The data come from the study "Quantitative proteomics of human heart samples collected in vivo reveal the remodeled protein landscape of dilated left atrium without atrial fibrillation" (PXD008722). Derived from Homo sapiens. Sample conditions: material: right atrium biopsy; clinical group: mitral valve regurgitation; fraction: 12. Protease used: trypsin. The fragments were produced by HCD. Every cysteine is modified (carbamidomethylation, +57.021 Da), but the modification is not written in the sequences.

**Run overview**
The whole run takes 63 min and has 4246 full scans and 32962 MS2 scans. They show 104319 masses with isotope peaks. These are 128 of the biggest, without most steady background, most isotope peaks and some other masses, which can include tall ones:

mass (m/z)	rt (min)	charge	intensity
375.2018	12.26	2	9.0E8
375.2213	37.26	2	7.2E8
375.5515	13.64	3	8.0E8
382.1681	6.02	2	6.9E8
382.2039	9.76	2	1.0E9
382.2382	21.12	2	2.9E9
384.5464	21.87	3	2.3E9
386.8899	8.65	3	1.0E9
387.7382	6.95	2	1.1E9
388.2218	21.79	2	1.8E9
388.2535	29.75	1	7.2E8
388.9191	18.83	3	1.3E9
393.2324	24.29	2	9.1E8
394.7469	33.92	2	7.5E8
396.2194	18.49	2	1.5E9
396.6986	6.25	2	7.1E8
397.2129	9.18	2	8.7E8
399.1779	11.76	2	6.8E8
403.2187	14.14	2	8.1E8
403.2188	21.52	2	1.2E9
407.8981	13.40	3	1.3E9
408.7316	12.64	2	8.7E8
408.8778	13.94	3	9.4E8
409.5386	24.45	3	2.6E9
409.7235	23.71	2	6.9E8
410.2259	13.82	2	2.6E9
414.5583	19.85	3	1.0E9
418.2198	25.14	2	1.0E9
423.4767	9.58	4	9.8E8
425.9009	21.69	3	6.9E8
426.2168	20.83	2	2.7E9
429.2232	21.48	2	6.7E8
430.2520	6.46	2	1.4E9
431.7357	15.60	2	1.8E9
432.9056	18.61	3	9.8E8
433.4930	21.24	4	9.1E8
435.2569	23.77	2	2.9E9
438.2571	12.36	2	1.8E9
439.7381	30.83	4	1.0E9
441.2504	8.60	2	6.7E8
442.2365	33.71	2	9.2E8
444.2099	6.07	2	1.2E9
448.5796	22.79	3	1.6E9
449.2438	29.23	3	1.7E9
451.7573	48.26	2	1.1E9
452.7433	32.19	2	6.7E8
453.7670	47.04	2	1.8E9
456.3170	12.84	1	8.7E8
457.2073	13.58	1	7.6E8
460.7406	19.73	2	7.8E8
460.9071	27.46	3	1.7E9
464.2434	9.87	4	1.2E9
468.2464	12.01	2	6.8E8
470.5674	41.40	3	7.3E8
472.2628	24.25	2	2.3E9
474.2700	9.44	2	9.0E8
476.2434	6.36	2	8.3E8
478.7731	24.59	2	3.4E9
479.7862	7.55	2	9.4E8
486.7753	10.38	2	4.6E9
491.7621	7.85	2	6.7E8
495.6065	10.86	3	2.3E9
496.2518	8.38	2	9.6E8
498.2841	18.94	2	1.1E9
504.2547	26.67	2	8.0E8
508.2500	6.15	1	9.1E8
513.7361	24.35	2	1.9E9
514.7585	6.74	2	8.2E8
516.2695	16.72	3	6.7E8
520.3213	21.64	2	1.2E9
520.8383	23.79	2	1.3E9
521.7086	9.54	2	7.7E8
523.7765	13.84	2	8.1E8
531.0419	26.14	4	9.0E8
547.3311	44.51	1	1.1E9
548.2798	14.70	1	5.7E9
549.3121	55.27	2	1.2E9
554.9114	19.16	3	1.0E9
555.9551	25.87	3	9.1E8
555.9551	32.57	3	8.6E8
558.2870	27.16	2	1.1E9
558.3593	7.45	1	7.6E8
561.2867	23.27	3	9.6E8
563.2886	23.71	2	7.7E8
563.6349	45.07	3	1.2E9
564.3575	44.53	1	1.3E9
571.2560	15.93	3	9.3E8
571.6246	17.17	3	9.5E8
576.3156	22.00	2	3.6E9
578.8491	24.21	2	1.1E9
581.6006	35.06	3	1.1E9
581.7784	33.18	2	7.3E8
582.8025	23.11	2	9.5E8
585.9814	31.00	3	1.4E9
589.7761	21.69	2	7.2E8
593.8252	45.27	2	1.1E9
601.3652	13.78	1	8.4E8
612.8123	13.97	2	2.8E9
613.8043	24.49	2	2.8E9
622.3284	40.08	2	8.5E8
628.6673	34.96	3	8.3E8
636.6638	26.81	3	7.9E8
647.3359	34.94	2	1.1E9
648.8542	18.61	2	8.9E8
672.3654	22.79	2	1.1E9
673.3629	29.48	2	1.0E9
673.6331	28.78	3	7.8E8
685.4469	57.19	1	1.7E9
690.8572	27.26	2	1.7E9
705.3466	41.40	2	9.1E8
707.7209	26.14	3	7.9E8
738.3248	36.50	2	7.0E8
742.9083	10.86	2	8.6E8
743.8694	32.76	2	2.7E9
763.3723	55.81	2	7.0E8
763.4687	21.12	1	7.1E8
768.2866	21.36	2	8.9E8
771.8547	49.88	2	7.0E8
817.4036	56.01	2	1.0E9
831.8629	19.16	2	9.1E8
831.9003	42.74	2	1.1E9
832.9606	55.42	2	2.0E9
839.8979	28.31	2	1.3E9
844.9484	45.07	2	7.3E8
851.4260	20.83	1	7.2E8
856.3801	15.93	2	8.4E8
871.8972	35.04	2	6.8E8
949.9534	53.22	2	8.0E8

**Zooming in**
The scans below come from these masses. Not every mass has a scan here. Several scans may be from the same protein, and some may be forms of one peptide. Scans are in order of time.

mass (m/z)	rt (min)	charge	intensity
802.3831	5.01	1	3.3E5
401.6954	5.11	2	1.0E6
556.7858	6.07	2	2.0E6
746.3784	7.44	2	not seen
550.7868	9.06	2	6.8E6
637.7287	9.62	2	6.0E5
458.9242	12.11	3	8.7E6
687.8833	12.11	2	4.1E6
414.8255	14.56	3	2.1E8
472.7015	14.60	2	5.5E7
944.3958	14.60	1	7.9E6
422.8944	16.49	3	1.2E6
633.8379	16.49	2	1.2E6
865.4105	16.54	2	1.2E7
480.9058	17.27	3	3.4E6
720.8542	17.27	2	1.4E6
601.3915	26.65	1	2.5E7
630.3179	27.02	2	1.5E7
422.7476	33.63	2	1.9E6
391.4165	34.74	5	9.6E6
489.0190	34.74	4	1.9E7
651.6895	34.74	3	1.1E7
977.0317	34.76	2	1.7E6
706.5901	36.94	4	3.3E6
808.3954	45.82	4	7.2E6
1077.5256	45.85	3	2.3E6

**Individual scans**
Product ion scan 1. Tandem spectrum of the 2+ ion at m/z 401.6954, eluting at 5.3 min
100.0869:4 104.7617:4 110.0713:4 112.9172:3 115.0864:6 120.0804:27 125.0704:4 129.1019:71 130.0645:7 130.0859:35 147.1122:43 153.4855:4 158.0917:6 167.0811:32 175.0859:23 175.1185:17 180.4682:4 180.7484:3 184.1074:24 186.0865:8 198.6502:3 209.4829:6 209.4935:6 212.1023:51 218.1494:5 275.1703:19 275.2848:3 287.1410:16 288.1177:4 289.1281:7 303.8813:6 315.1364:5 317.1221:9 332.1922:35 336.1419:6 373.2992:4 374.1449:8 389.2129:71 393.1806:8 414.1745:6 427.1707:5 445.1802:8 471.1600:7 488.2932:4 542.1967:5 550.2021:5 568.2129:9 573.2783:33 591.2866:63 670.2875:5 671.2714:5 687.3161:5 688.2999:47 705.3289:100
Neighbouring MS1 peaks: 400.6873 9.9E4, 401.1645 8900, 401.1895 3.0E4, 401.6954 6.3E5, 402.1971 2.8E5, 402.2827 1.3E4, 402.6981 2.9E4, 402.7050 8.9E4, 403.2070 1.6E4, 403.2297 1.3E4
Peaks accounted for:
705.3289	y7
389.2129	y5
129.1019	y1-H2O
591.2866	y6
212.1023	b2
688.2999	y7-NH3
147.1122	y1
130.0859	y1-NH3
332.1922	y4
184.1074	a2
275.1703	y3
568.2129	b6-NH3
317.1221	NW[Oxidation] internal
186.0865	GGA internal
374.1449	NW[Oxidation]G internal
393.1806	p-NH3++
289.1281	NW[Oxidation]-CO internal
414.1745	b3
218.1494	y2
Interpretation: PNW[Oxidation]GGGAK
Assignment confidence: 0.90

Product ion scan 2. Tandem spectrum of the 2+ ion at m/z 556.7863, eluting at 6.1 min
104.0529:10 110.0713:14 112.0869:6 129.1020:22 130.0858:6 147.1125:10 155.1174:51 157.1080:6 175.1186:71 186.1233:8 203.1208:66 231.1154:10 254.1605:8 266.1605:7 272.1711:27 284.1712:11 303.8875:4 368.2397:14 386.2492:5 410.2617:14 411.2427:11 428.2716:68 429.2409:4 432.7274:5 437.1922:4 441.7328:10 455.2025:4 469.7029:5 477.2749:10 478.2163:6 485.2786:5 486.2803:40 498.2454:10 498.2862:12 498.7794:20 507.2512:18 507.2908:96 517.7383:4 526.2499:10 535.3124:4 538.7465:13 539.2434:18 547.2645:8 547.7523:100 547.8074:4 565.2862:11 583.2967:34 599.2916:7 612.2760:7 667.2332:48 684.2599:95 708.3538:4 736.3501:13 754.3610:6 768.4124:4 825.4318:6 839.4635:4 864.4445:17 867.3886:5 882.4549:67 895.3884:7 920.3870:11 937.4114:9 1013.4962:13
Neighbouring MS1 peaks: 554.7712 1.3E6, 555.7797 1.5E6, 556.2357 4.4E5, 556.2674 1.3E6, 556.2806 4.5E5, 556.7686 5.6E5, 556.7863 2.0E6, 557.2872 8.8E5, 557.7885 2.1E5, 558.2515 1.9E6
Peaks accounted for:
882.4549	y8
203.1208	a2
583.2967	y4
129.1020	y1-H2O
507.2512	y9++
110.0713	Imm-H
1013.4962	y9
565.2862	y4-H2O
284.1712	y2
104.0529	Imm-M
441.7328	y8++
231.1154	b2
147.1125	y1
266.1605	y2-H2O
825.4318	y7
130.0858	y1-NH3
768.4124	y6
437.1922	PW[Oxidation]H internal
Interpretation: VMGGGKPW[Oxidation]HK
Assignment confidence: 0.70
Runners-up: VMGGGKP[Oxidation]WHK, probability 0.05
Too few site-determining ions to place the modification firmly.

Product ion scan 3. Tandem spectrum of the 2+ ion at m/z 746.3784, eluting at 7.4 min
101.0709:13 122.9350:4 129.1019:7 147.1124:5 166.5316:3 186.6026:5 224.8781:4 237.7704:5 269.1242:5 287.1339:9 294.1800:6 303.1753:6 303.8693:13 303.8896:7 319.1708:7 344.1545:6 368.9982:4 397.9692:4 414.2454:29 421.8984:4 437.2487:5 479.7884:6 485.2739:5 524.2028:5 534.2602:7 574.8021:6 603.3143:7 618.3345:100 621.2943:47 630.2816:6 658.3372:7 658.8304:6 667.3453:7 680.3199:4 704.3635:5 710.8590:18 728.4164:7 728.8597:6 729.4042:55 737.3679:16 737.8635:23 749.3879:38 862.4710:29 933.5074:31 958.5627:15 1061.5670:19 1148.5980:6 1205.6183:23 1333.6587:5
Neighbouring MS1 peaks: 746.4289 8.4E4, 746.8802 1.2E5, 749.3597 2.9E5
Peaks accounted for:
621.2943	y6
749.3879	y7
933.5074	y9
862.4710	y8
1205.6183	y12
737.8635	p-NH3++
1061.5670	y10
710.8590	y14++
737.3679	p-H2O++
101.0709	Imm-Q
287.1339	b3
534.2602	y5
667.3453	y13++
658.3372	y13-H2O++
603.3143	y12++
319.1708	y3
344.1545	b4
630.2816	b7
1148.5980	y11
658.8304	y13-NH3++
574.8021	y11++
269.1242	b3-H2O
Interpretation: ASQGSQALKSSQGSR
Assignment confidence: 0.99

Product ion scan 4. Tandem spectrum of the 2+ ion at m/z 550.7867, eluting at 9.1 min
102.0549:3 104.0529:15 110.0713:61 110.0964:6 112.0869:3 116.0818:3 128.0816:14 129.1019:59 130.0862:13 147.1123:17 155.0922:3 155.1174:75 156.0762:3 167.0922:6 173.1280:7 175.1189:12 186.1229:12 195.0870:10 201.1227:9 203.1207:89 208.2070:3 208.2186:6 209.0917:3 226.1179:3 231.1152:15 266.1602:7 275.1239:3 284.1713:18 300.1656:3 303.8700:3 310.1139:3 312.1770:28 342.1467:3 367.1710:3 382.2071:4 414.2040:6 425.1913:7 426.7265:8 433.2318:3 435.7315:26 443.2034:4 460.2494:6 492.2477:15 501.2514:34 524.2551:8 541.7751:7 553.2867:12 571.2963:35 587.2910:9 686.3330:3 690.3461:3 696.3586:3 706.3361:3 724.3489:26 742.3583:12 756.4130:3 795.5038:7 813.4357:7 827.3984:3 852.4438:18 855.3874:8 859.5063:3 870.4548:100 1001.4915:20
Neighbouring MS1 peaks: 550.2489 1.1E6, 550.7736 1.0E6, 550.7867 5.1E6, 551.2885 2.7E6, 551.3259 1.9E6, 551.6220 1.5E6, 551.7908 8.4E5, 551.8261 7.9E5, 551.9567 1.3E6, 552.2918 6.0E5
Peaks accounted for:
870.4548	y8
203.1207	a2
110.0713	Imm-H
129.1019	y1-H2O
571.2963	y4
501.2514	y9++
435.7315	y8++
1001.4915	y9
284.1713	y2
147.1123	y1
231.1152	b2
104.0529	Imm-M
130.0862	y1-NH3
553.2867	y4-H2O
186.1229	GK internal
266.1602	y2-H2O
425.1913	PW[Trp->Kynurenin]H internal
541.7751	p-H2O++
813.4357	y7
300.1656	GGGK internal
756.4130	y6
Interpretation: VMGGGKPW[Trp->Kynurenin]HK
Assignment confidence: 0.90

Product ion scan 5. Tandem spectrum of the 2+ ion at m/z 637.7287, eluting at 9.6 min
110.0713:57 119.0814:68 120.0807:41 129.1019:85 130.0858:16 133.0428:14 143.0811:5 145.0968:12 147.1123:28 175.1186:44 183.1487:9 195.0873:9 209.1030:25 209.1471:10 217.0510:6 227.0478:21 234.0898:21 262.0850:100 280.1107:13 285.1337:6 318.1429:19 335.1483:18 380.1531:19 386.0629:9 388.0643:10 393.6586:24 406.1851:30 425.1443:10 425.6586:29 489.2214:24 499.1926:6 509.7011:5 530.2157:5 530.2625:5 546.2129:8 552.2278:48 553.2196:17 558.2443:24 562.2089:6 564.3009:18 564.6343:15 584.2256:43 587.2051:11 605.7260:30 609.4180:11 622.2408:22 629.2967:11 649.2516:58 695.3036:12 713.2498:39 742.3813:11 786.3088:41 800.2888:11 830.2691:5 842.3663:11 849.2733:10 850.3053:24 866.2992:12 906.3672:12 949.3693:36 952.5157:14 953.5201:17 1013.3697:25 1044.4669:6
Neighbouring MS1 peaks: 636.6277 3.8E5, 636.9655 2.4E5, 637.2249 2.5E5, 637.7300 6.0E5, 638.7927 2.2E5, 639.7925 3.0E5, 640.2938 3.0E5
Peaks accounted for:
262.0850	b2
649.2516	y5-CH4SO
110.0713	Imm-H
175.1186	y1
120.0807	Imm-F
713.2498	y5
949.3693	y7-CH4SO
605.7260	p-CH4SO++
406.1851	y3
1013.3697	y7
489.2214	y4-CH4SO
234.0898	a2
335.1483	y2
553.2196	y4
133.0428	Imm-C(cam)
866.2992	y6
587.2051	y8++
849.2733	y6-NH3
425.1443	y6-NH3++
562.2089	b4
Interpretation: TCFH[Oxidation]CM[Oxidation]ACR
Assignment confidence: 0.50

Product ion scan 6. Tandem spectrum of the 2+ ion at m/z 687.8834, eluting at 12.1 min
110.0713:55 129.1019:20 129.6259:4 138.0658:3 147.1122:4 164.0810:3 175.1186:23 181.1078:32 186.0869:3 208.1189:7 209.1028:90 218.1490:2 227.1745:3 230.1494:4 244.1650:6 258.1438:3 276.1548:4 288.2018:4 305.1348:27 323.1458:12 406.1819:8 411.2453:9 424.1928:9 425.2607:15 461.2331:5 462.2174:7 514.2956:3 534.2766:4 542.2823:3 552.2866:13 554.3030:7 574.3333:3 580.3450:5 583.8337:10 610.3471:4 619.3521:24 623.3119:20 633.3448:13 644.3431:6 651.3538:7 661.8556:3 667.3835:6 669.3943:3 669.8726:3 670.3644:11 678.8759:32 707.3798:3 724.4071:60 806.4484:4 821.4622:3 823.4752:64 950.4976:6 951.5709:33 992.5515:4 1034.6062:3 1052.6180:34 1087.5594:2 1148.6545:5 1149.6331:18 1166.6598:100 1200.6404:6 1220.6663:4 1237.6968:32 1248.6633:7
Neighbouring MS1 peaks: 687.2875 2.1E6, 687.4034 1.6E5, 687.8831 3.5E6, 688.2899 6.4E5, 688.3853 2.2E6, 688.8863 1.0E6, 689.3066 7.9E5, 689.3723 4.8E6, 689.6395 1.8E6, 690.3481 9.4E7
Peaks accounted for:
1166.6598	y10
209.1028	b2
823.4752	y7
724.4071	y6
110.0713	Imm-H
1052.6180	y9
951.5709	y8
1237.6968	y11
678.8759	p-H2O++
181.1078	a2
305.1348	b3-H2O
619.3521	y11++
175.1186	y1
1149.6331	y10-NH3
425.2607	y3
633.3448	b6-H2O
552.2866	b5
323.1458	b3
583.8337	y10++
424.1928	b4
406.1819	b4-H2O
651.3538	b6
554.3030	y4
667.3835	y5
950.4976	b9
1200.6404	b11
1148.6545	y10-H2O
230.1494	TK internal
1220.6663	y11-NH3
534.2766	b5-H2O
610.3471	y11-H2O++
288.2018	y2
806.4484	y7-NH3
821.4622	b8
707.3798	y6-NH3
1034.6062	y9-H2O
186.0869	AN internal
1087.5594	b10
Interpretation: HANTKVGLEHLR
Assignment confidence: 0.99

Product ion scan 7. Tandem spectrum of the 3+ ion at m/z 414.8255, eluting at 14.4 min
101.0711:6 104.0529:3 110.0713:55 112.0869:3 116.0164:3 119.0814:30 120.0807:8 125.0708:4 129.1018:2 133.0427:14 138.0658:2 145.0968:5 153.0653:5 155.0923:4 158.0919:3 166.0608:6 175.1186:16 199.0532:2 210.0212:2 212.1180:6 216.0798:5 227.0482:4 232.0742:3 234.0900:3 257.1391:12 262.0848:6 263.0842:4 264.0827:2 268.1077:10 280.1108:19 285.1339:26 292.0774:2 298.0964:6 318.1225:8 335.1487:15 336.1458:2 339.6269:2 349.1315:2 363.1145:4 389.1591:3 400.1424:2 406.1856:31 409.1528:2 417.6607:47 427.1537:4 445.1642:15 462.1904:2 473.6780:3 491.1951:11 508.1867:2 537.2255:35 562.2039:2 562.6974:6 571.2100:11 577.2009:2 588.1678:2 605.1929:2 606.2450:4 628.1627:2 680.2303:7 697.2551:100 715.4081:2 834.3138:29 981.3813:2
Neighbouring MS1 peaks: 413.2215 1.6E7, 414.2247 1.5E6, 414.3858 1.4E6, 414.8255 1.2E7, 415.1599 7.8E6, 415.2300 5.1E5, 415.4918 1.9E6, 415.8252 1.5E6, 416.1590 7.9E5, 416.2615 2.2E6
Peaks accounted for:
697.2551	y5
110.0713	Imm-H
417.6607	y6++
537.2255	y4
406.1856	y3
834.3138	y6
285.1339	FH internal
175.1186	y1
335.1487	y2
445.1642	CFH internal
133.0427	Imm-C(cam)
257.1391	FH-CO internal
571.2100	y8++
491.1951	y7++
318.1225	y2-NH3
120.0807	Imm-F
680.2303	y5-NH3
298.0964	HC internal
562.6974	y8-NH3++
262.0848	b2
363.1145	CMA internal
104.0529	Imm-M
158.0919	y1-NH3
234.0900	a2
389.1591	y3-NH3
232.0742	AC internal
112.0869	Imm-R-NH3
981.3813	y7
605.1929	CFHC internal
292.0774	CM internal
349.1315	y5++
264.0827	CM-CO internal
409.1528	b3
Interpretation: TCFHCMACR
Assignment confidence: 0.99

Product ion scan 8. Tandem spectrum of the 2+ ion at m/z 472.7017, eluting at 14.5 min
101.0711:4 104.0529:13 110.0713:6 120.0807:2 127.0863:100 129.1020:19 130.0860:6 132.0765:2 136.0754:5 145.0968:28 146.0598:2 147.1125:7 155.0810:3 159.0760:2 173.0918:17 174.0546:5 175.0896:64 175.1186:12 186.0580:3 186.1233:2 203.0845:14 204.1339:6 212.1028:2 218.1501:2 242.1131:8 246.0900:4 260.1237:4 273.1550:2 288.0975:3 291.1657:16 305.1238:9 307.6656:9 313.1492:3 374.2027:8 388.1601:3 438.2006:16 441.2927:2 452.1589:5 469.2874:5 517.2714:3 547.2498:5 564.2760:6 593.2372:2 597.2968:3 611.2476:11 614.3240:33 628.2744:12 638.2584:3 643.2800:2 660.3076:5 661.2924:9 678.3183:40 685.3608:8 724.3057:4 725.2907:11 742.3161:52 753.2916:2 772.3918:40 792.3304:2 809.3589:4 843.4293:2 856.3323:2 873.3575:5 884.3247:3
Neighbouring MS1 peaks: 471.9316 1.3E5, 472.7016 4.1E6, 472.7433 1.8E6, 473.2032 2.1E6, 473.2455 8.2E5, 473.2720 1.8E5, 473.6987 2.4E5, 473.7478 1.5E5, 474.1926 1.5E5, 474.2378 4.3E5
Peaks accounted for:
175.0896	a2
742.3161	y6
678.3183	y6-CH4SO
129.1020	y1-H2O
291.1657	y3
438.2006	y4
203.0845	b2
104.0529	Imm-M
628.2744	y5
725.2907	y6-NH3
611.2476	y5-NH3
374.2027	y4-CH4SO
147.1125	y1
204.1339	y2
564.2760	y5-CH4SO
130.0860	y1-NH3
873.3575	y7
452.1589	NW[Trp->Kynurenin]M[Oxidation] internal
724.3057	y6-H2O
809.3589	y7-CH4SO
273.1550	y3-H2O
856.3323	y7-NH3
186.1233	y2-H2O
Interpretation: AMNW[Trp->Kynurenin]M[Oxidation]SGK
Assignment confidence: 0.90

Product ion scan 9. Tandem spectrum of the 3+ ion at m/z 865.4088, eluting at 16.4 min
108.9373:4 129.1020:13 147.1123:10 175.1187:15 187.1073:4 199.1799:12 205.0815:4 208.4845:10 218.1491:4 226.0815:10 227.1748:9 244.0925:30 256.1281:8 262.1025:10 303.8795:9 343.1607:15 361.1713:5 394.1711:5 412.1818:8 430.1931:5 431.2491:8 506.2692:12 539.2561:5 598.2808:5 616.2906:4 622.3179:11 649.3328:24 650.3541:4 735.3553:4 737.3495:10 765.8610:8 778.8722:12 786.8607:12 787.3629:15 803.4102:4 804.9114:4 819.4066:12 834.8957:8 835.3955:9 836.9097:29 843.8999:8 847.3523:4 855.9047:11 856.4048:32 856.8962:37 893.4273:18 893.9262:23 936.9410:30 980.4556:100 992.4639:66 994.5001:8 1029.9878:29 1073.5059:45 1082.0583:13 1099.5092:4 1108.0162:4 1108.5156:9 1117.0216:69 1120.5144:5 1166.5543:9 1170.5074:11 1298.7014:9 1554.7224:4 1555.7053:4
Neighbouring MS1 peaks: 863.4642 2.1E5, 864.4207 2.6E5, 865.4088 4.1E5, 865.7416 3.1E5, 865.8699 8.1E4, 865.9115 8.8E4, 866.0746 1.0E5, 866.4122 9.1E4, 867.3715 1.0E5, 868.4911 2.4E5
Peaks accounted for:
980.4556	y19++
1117.0216	y22++
1073.5059	y21++
244.0925	b3-H2O
936.9410	y18++
1029.9878	y20++
649.3328	y12++
893.9262	y17++ 13C
893.4273	y17++
343.1607	b4-H2O
175.1187	y1
506.2692	y9++
778.8722	y15++
262.1025	b3
1108.5156	y22-NH3++
1166.5543	y23++
994.5001	y9-NH3
412.1818	PEQG internal
361.1713	b4
430.1931	b5-H2O
1108.0162	y22-H2O++
735.3553	y14++
616.2906	b7-H2O
187.1073	SV internal
Interpretation: SSSVSSVSSTQSGDSAQPEQGRPATR isolated at M+1
Assignment confidence: 0.90

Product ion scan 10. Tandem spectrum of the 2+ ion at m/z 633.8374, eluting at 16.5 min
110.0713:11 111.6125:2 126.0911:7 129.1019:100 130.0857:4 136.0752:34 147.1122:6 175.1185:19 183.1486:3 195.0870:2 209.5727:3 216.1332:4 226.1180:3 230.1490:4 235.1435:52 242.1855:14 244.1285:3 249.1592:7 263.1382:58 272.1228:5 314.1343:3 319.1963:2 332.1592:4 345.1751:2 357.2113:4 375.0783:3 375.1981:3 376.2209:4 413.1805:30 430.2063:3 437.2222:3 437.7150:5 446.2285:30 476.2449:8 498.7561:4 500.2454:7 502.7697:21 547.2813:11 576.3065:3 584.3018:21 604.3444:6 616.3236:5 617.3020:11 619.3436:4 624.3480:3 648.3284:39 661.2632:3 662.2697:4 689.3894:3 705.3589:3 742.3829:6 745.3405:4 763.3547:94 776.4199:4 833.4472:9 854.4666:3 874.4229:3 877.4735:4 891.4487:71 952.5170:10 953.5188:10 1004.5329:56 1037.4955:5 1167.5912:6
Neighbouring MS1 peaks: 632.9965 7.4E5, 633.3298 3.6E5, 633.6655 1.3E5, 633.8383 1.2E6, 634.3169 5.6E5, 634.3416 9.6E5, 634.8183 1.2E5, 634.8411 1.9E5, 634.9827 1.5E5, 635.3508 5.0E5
Peaks accounted for:
763.3547	y7
891.4487	y8
263.1382	b2
1004.5329	y9
235.1435	a2
648.3284	y6
136.0752	Imm-Y
446.2285	y8++
502.7697	y9++
584.3018	y10++
175.1185	y1
242.1855	LK internal
547.2813	y5
476.2449	y4
1167.5912	y10
437.7150	y8-NH3++
376.2209	b3
357.2113	LKD internal
745.3405	y7-H2O
216.1332	KD-CO internal
619.3436	b5
244.1285	KD internal
375.1981	y3
874.4229	y8-NH3
437.2222	y8-H2O++
345.1751	KDT internal
Interpretation: VYLKDTATAER
Assignment confidence: 0.99

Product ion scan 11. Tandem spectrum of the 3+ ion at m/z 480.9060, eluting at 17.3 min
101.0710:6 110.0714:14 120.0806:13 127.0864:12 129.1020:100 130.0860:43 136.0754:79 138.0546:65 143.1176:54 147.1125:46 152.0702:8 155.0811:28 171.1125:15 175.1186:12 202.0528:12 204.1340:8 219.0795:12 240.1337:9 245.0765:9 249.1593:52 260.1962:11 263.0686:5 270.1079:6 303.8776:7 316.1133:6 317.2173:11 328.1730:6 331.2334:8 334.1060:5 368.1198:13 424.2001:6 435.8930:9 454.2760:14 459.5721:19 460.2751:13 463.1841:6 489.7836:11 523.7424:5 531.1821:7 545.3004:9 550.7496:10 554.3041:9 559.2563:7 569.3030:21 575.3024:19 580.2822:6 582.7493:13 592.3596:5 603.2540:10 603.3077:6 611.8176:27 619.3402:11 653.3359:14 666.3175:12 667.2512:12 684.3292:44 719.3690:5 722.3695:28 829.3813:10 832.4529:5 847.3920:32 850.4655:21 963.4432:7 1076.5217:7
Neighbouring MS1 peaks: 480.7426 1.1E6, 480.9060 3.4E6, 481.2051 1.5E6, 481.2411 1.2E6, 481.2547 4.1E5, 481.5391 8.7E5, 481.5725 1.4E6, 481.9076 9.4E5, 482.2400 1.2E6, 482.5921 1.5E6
Peaks accounted for:
129.1020	y1-H2O
147.1125	y1
130.0860	y1-NH3
722.3695	y6
155.0811	b2-CH4SO
611.8176	y10++
850.4655	y7
459.5721	p-CH4SO+++
575.3024	y5
582.7493	b10-NH3++
460.2751	y4
120.0806	Imm-F
219.0795	b2
260.1962	y2
489.7836	y8++
545.3004	y9-H2O++
554.3041	y9++
331.2334	y3
270.1079	b3-CH4SO
316.1133	DEA internal
463.1841	FDEA internal
603.3077	y10-NH3++
334.1060	b3
832.4529	y7-H2O
Interpretation: AM[Oxidation]DEKKFDEALK
Assignment confidence: 0.99

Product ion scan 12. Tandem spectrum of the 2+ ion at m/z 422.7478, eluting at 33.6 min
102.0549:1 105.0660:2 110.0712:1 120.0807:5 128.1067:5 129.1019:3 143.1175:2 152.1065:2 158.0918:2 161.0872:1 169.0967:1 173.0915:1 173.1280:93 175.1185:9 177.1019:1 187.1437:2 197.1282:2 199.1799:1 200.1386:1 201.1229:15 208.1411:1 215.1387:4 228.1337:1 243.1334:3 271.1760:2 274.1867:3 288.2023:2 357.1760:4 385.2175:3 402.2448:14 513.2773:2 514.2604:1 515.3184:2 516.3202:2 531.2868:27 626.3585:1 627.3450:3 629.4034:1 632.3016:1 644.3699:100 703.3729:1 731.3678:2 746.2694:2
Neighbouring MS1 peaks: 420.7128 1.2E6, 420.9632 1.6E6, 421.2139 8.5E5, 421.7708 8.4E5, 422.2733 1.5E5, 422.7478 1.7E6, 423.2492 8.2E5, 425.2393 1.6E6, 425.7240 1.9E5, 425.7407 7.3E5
Peaks accounted for:
644.3699	y5
173.1280	a2
531.2868	y4
201.1229	b2
402.2448	y3
175.1185	y1
215.1387	LE-CO internal
357.1760	LEN internal
243.1334	LE internal
627.3450	y5-NH3
385.2175	y3-NH3
288.2023	y2
513.2773	y4-H2O
158.0918	y1-NH3
271.1760	y2-NH3
200.1386	NL-CO internal
228.1337	NL internal
102.0549	Imm-E
626.3585	y5-H2O
514.2604	y4-NH3
Interpretation: SILENLR
Assignment confidence: 0.85

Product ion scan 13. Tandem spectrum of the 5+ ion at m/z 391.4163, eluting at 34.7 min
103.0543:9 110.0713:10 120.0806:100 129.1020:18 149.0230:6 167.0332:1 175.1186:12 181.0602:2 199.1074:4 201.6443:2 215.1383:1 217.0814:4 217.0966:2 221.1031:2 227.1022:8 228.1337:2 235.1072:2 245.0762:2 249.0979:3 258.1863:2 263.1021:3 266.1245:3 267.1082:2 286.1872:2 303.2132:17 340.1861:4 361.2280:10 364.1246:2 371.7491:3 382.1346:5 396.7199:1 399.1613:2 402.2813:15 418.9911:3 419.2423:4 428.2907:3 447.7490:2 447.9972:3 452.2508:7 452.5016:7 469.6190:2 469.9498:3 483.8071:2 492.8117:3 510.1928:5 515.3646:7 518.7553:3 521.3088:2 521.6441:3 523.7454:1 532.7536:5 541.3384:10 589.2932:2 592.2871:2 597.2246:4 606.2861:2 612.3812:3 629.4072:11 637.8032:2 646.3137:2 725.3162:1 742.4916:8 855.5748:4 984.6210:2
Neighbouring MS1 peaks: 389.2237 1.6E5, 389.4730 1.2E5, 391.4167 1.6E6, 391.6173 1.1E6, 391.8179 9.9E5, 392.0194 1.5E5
Peaks accounted for:
120.0806	Imm-F
303.2132	y2
402.2813	y3
175.1186	y1
629.4072	y5
541.3384	y9++
361.2280	y9+++
110.0713	Imm-H
227.1022	PE internal
742.4916	y6
515.3646	y4
510.1928	DEHQ internal
382.1346	DEH internal
217.0814	DE-CO internal
855.5748	y7
340.1861	PEI internal
199.1074	PE-CO internal
249.0979	EH-H2O internal
492.8117	y8++
428.2907	y7++
371.7491	y6++
521.6441	y13+++ 13C
266.1245	HQ internal
612.3812	y5-NH3
263.1021	b2
286.1872	y2-NH3
235.1072	a2
267.1082	EH internal
364.1246	DEH-H2O internal
483.8071	y8-H2O++
984.6210	y8
606.2861	b10++
521.3088	y13+++
258.1863	y4++
228.1337	LN internal
201.6443	y3++
245.0762	DE internal
Interpretation: FDEHQSKPEILNLVKR
Assignment confidence: 0.99

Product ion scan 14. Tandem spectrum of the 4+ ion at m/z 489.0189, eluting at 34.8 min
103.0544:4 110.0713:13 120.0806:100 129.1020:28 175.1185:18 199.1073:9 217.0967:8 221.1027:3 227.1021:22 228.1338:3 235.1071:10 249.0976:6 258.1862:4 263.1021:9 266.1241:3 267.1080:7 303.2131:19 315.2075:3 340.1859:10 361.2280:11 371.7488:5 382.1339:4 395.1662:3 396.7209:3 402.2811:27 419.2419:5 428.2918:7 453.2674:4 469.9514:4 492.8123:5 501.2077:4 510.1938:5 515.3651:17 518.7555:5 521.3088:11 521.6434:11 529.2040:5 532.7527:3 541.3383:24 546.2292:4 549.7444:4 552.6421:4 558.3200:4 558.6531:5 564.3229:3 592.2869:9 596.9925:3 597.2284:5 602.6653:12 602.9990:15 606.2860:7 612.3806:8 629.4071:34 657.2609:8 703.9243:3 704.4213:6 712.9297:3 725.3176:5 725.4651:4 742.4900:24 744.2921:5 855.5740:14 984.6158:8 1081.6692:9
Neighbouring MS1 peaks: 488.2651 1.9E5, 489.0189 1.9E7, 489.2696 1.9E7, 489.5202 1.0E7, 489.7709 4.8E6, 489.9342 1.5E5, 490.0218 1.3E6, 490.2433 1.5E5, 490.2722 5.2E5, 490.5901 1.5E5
Same neutral mass as scan 13, at another charge and at about the same time. Shared peaks include that scan's y6++, y7, y7++, y8, y8++, y9++, y9+++ and y13+++.
Peaks accounted for:
120.0806	Imm-F
629.4071	y5
402.2811	y3
541.3383	y9++
742.4900	y6
227.1021	PE internal
303.2131	y2
175.1185	y1
515.3651	y4
602.9990	y15+++ 13C
855.5740	y7
110.0713	Imm-H
602.6653	y15+++
361.2280	y9+++
521.6434	y13+++ 13C
521.3088	y13+++
235.1071	a2
340.1859	PEI internal
263.1021	b2
199.1073	PE-CO internal
1081.6692	y9
984.6158	y8
657.2609	b5
612.3806	y5-NH3
606.2860	b10++
428.2918	y7++
267.1080	EH internal
704.4213	y12-NH3++
249.0976	EH-H2O internal
371.7488	y6++
529.2040	b4
744.2921	b6
492.8123	y8++
510.1938	DEHQ internal
725.4651	y6-NH3
382.1339	DEH internal
501.2077	a4
258.1862	y4++
549.7444	b9++
453.2674	PEIL internal
564.3229	y14+++
712.9297	y12++
266.1241	HQ internal
395.1662	EHQ internal
315.2075	y5++
703.9243	y12-H2O++
228.1338	LN internal
Interpretation: FDEHQSKPEILNLVKR
Assignment confidence: 0.99

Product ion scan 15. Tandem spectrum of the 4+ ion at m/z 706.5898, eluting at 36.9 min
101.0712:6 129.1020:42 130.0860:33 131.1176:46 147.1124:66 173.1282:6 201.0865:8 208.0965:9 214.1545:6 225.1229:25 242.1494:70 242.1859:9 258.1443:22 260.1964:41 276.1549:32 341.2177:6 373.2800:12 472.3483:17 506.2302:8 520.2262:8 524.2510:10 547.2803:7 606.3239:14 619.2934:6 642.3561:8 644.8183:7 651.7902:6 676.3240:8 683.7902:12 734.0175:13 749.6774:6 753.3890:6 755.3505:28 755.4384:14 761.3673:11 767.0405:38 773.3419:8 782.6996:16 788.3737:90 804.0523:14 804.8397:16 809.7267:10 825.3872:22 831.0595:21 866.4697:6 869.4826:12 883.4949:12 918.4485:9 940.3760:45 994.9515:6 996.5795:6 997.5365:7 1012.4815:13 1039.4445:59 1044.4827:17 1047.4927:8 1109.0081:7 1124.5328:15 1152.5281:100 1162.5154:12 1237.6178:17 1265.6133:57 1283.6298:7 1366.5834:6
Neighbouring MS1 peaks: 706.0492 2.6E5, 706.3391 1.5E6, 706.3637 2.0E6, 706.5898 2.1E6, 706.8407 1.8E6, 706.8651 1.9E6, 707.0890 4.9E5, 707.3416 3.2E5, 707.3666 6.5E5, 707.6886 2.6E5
Peaks accounted for: no assignments
Interpretation: unknown

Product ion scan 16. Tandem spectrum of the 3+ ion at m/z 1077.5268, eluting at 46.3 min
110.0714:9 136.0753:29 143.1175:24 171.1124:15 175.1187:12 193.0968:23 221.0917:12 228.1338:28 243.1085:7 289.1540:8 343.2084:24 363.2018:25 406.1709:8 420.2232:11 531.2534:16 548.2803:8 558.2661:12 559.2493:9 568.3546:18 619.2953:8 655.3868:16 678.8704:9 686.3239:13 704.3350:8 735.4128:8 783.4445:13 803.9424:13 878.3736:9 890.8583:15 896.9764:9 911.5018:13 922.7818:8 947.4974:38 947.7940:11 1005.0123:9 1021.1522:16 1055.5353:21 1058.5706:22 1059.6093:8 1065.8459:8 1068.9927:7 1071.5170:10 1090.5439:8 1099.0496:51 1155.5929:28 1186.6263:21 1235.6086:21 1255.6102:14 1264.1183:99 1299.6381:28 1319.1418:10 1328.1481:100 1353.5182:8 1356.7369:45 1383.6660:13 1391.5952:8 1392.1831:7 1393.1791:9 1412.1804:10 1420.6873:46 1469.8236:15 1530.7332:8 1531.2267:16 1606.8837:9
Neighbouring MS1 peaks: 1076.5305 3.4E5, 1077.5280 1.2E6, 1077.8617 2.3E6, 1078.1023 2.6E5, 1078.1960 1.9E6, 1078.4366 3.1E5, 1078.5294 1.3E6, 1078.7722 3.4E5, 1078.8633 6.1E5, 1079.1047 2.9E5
Peaks accounted for:
1328.1481	y25++
1264.1183	y23++
1099.0496	y20++
1420.6873	y27++
1356.7369	y12
947.4974	y17++
136.0753	Imm-Y
1155.5929	y21++
1299.6381	y24++
228.1338	b3
143.1175	a2
343.2084	y3
193.0968	GY-CO internal
1058.5706	y9
1055.5353	y19++
1186.6263	y10
1235.6086	y22++
568.3546	y5
1531.2267	y29++ 13C
655.3868	y6
171.1124	b2
1469.8236	y13
1255.6102	y23-NH3++
1383.6660	y26-NH3++
686.3239	b8-H2O
803.9424	y14++
783.4445	y7
911.5018	y8
221.0917	GY internal
175.1187	y1
558.2661	b6-H2O
1412.1804	y27-NH3++
1071.5170	p-H2O+++
1319.1418	y25-H2O++
1606.8837	y14
1005.0123	y18++
678.8704	y12++
559.2493	b6-NH3
896.9764	y16++
110.0714	Imm-H
406.1709	GYGQ internal
1090.5439	y20-NH3++
704.3350	b8
1530.7332	y29++
735.4128	y13++
243.1085	GQG internal
1392.1831	y26++
Interpretation: GIGYGQGAGCLSTDTGEHLGLQFQQSPKPAR
Assignment confidence: 0.99

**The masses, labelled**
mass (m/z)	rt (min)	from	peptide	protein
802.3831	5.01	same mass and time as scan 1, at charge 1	PNW[Oxidation]GGGAK	CSRP3
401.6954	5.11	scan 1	PNW[Oxidation]GGGAK	CSRP3
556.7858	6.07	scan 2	VMGGGKPW[Oxidation]HK (uncertain)	CSRP3, if the peptide is right
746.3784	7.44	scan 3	ASQGSQALKSSQGSR	C1orf198
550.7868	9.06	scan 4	VMGGGKPW[Trp->Kynurenin]HK	CSRP3
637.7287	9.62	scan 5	TCFH[Oxidation]CM[Oxidation]ACR (only a guess)	CSRP3, if the peptide is right
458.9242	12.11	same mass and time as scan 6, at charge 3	HANTKVGLEHLR	COL6A3
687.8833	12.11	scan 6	HANTKVGLEHLR	COL6A3
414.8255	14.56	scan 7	TCFHCMACR	CSRP3
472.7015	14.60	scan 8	AMNW[Trp->Kynurenin]M[Oxidation]SGK	PFKM
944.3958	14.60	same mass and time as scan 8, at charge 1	AMNW[Trp->Kynurenin]M[Oxidation]SGK	PFKM
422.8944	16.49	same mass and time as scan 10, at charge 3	VYLKDTATAER	VPS13C
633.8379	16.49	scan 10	VYLKDTATAER	VPS13C
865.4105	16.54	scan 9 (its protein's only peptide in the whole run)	SSSVSSVSSTQSGDSAQPEQGRPATR isolated at M+1	MTUS2 (rests on one peptide)
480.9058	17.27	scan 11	AM[Oxidation]DEKKFDEALK	PFKM
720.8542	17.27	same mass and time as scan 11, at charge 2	AM[Oxidation]DEKKFDEALK	PFKM
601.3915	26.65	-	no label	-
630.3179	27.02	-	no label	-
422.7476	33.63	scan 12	SILENLR	FGB
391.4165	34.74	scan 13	FDEHQSKPEILNLVKR	COL6A3
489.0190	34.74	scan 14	FDEHQSKPEILNLVKR	COL6A3
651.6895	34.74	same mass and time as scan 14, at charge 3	FDEHQSKPEILNLVKR	COL6A3
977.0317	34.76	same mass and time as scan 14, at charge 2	FDEHQSKPEILNLVKR	COL6A3
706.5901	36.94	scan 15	no label	-
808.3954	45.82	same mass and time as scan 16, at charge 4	GIGYGQGAGCLSTDTGEHLGLQFQQSPKPAR	CSRP3
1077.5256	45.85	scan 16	GIGYGQGAGCLSTDTGEHLGLQFQQSPKPAR	CSRP3

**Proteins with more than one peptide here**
- Scans 1, 4, 7 and 16: 4 peptides of Cysteine and glycine-rich protein 3 (CSRP3, P50461). These scans cover residues 2-9, 33-41, 70-100 and 133-142 of its 194 residues. Scans 2 and 5 may belong here too.
- Scans 6, 13 and 14: 2 peptides of Collagen alpha-3(VI) chain (COL6A3, P12111). These scans cover residues 890-905 and 1716-1727 of its 3177 residues.
- Scans 8 and 11: 2 peptides of ATP-dependent 6-phosphofructokinase, muscle type (PFKM, P08237). These scans cover residues 361-372 and 683-690 of its 780 residues.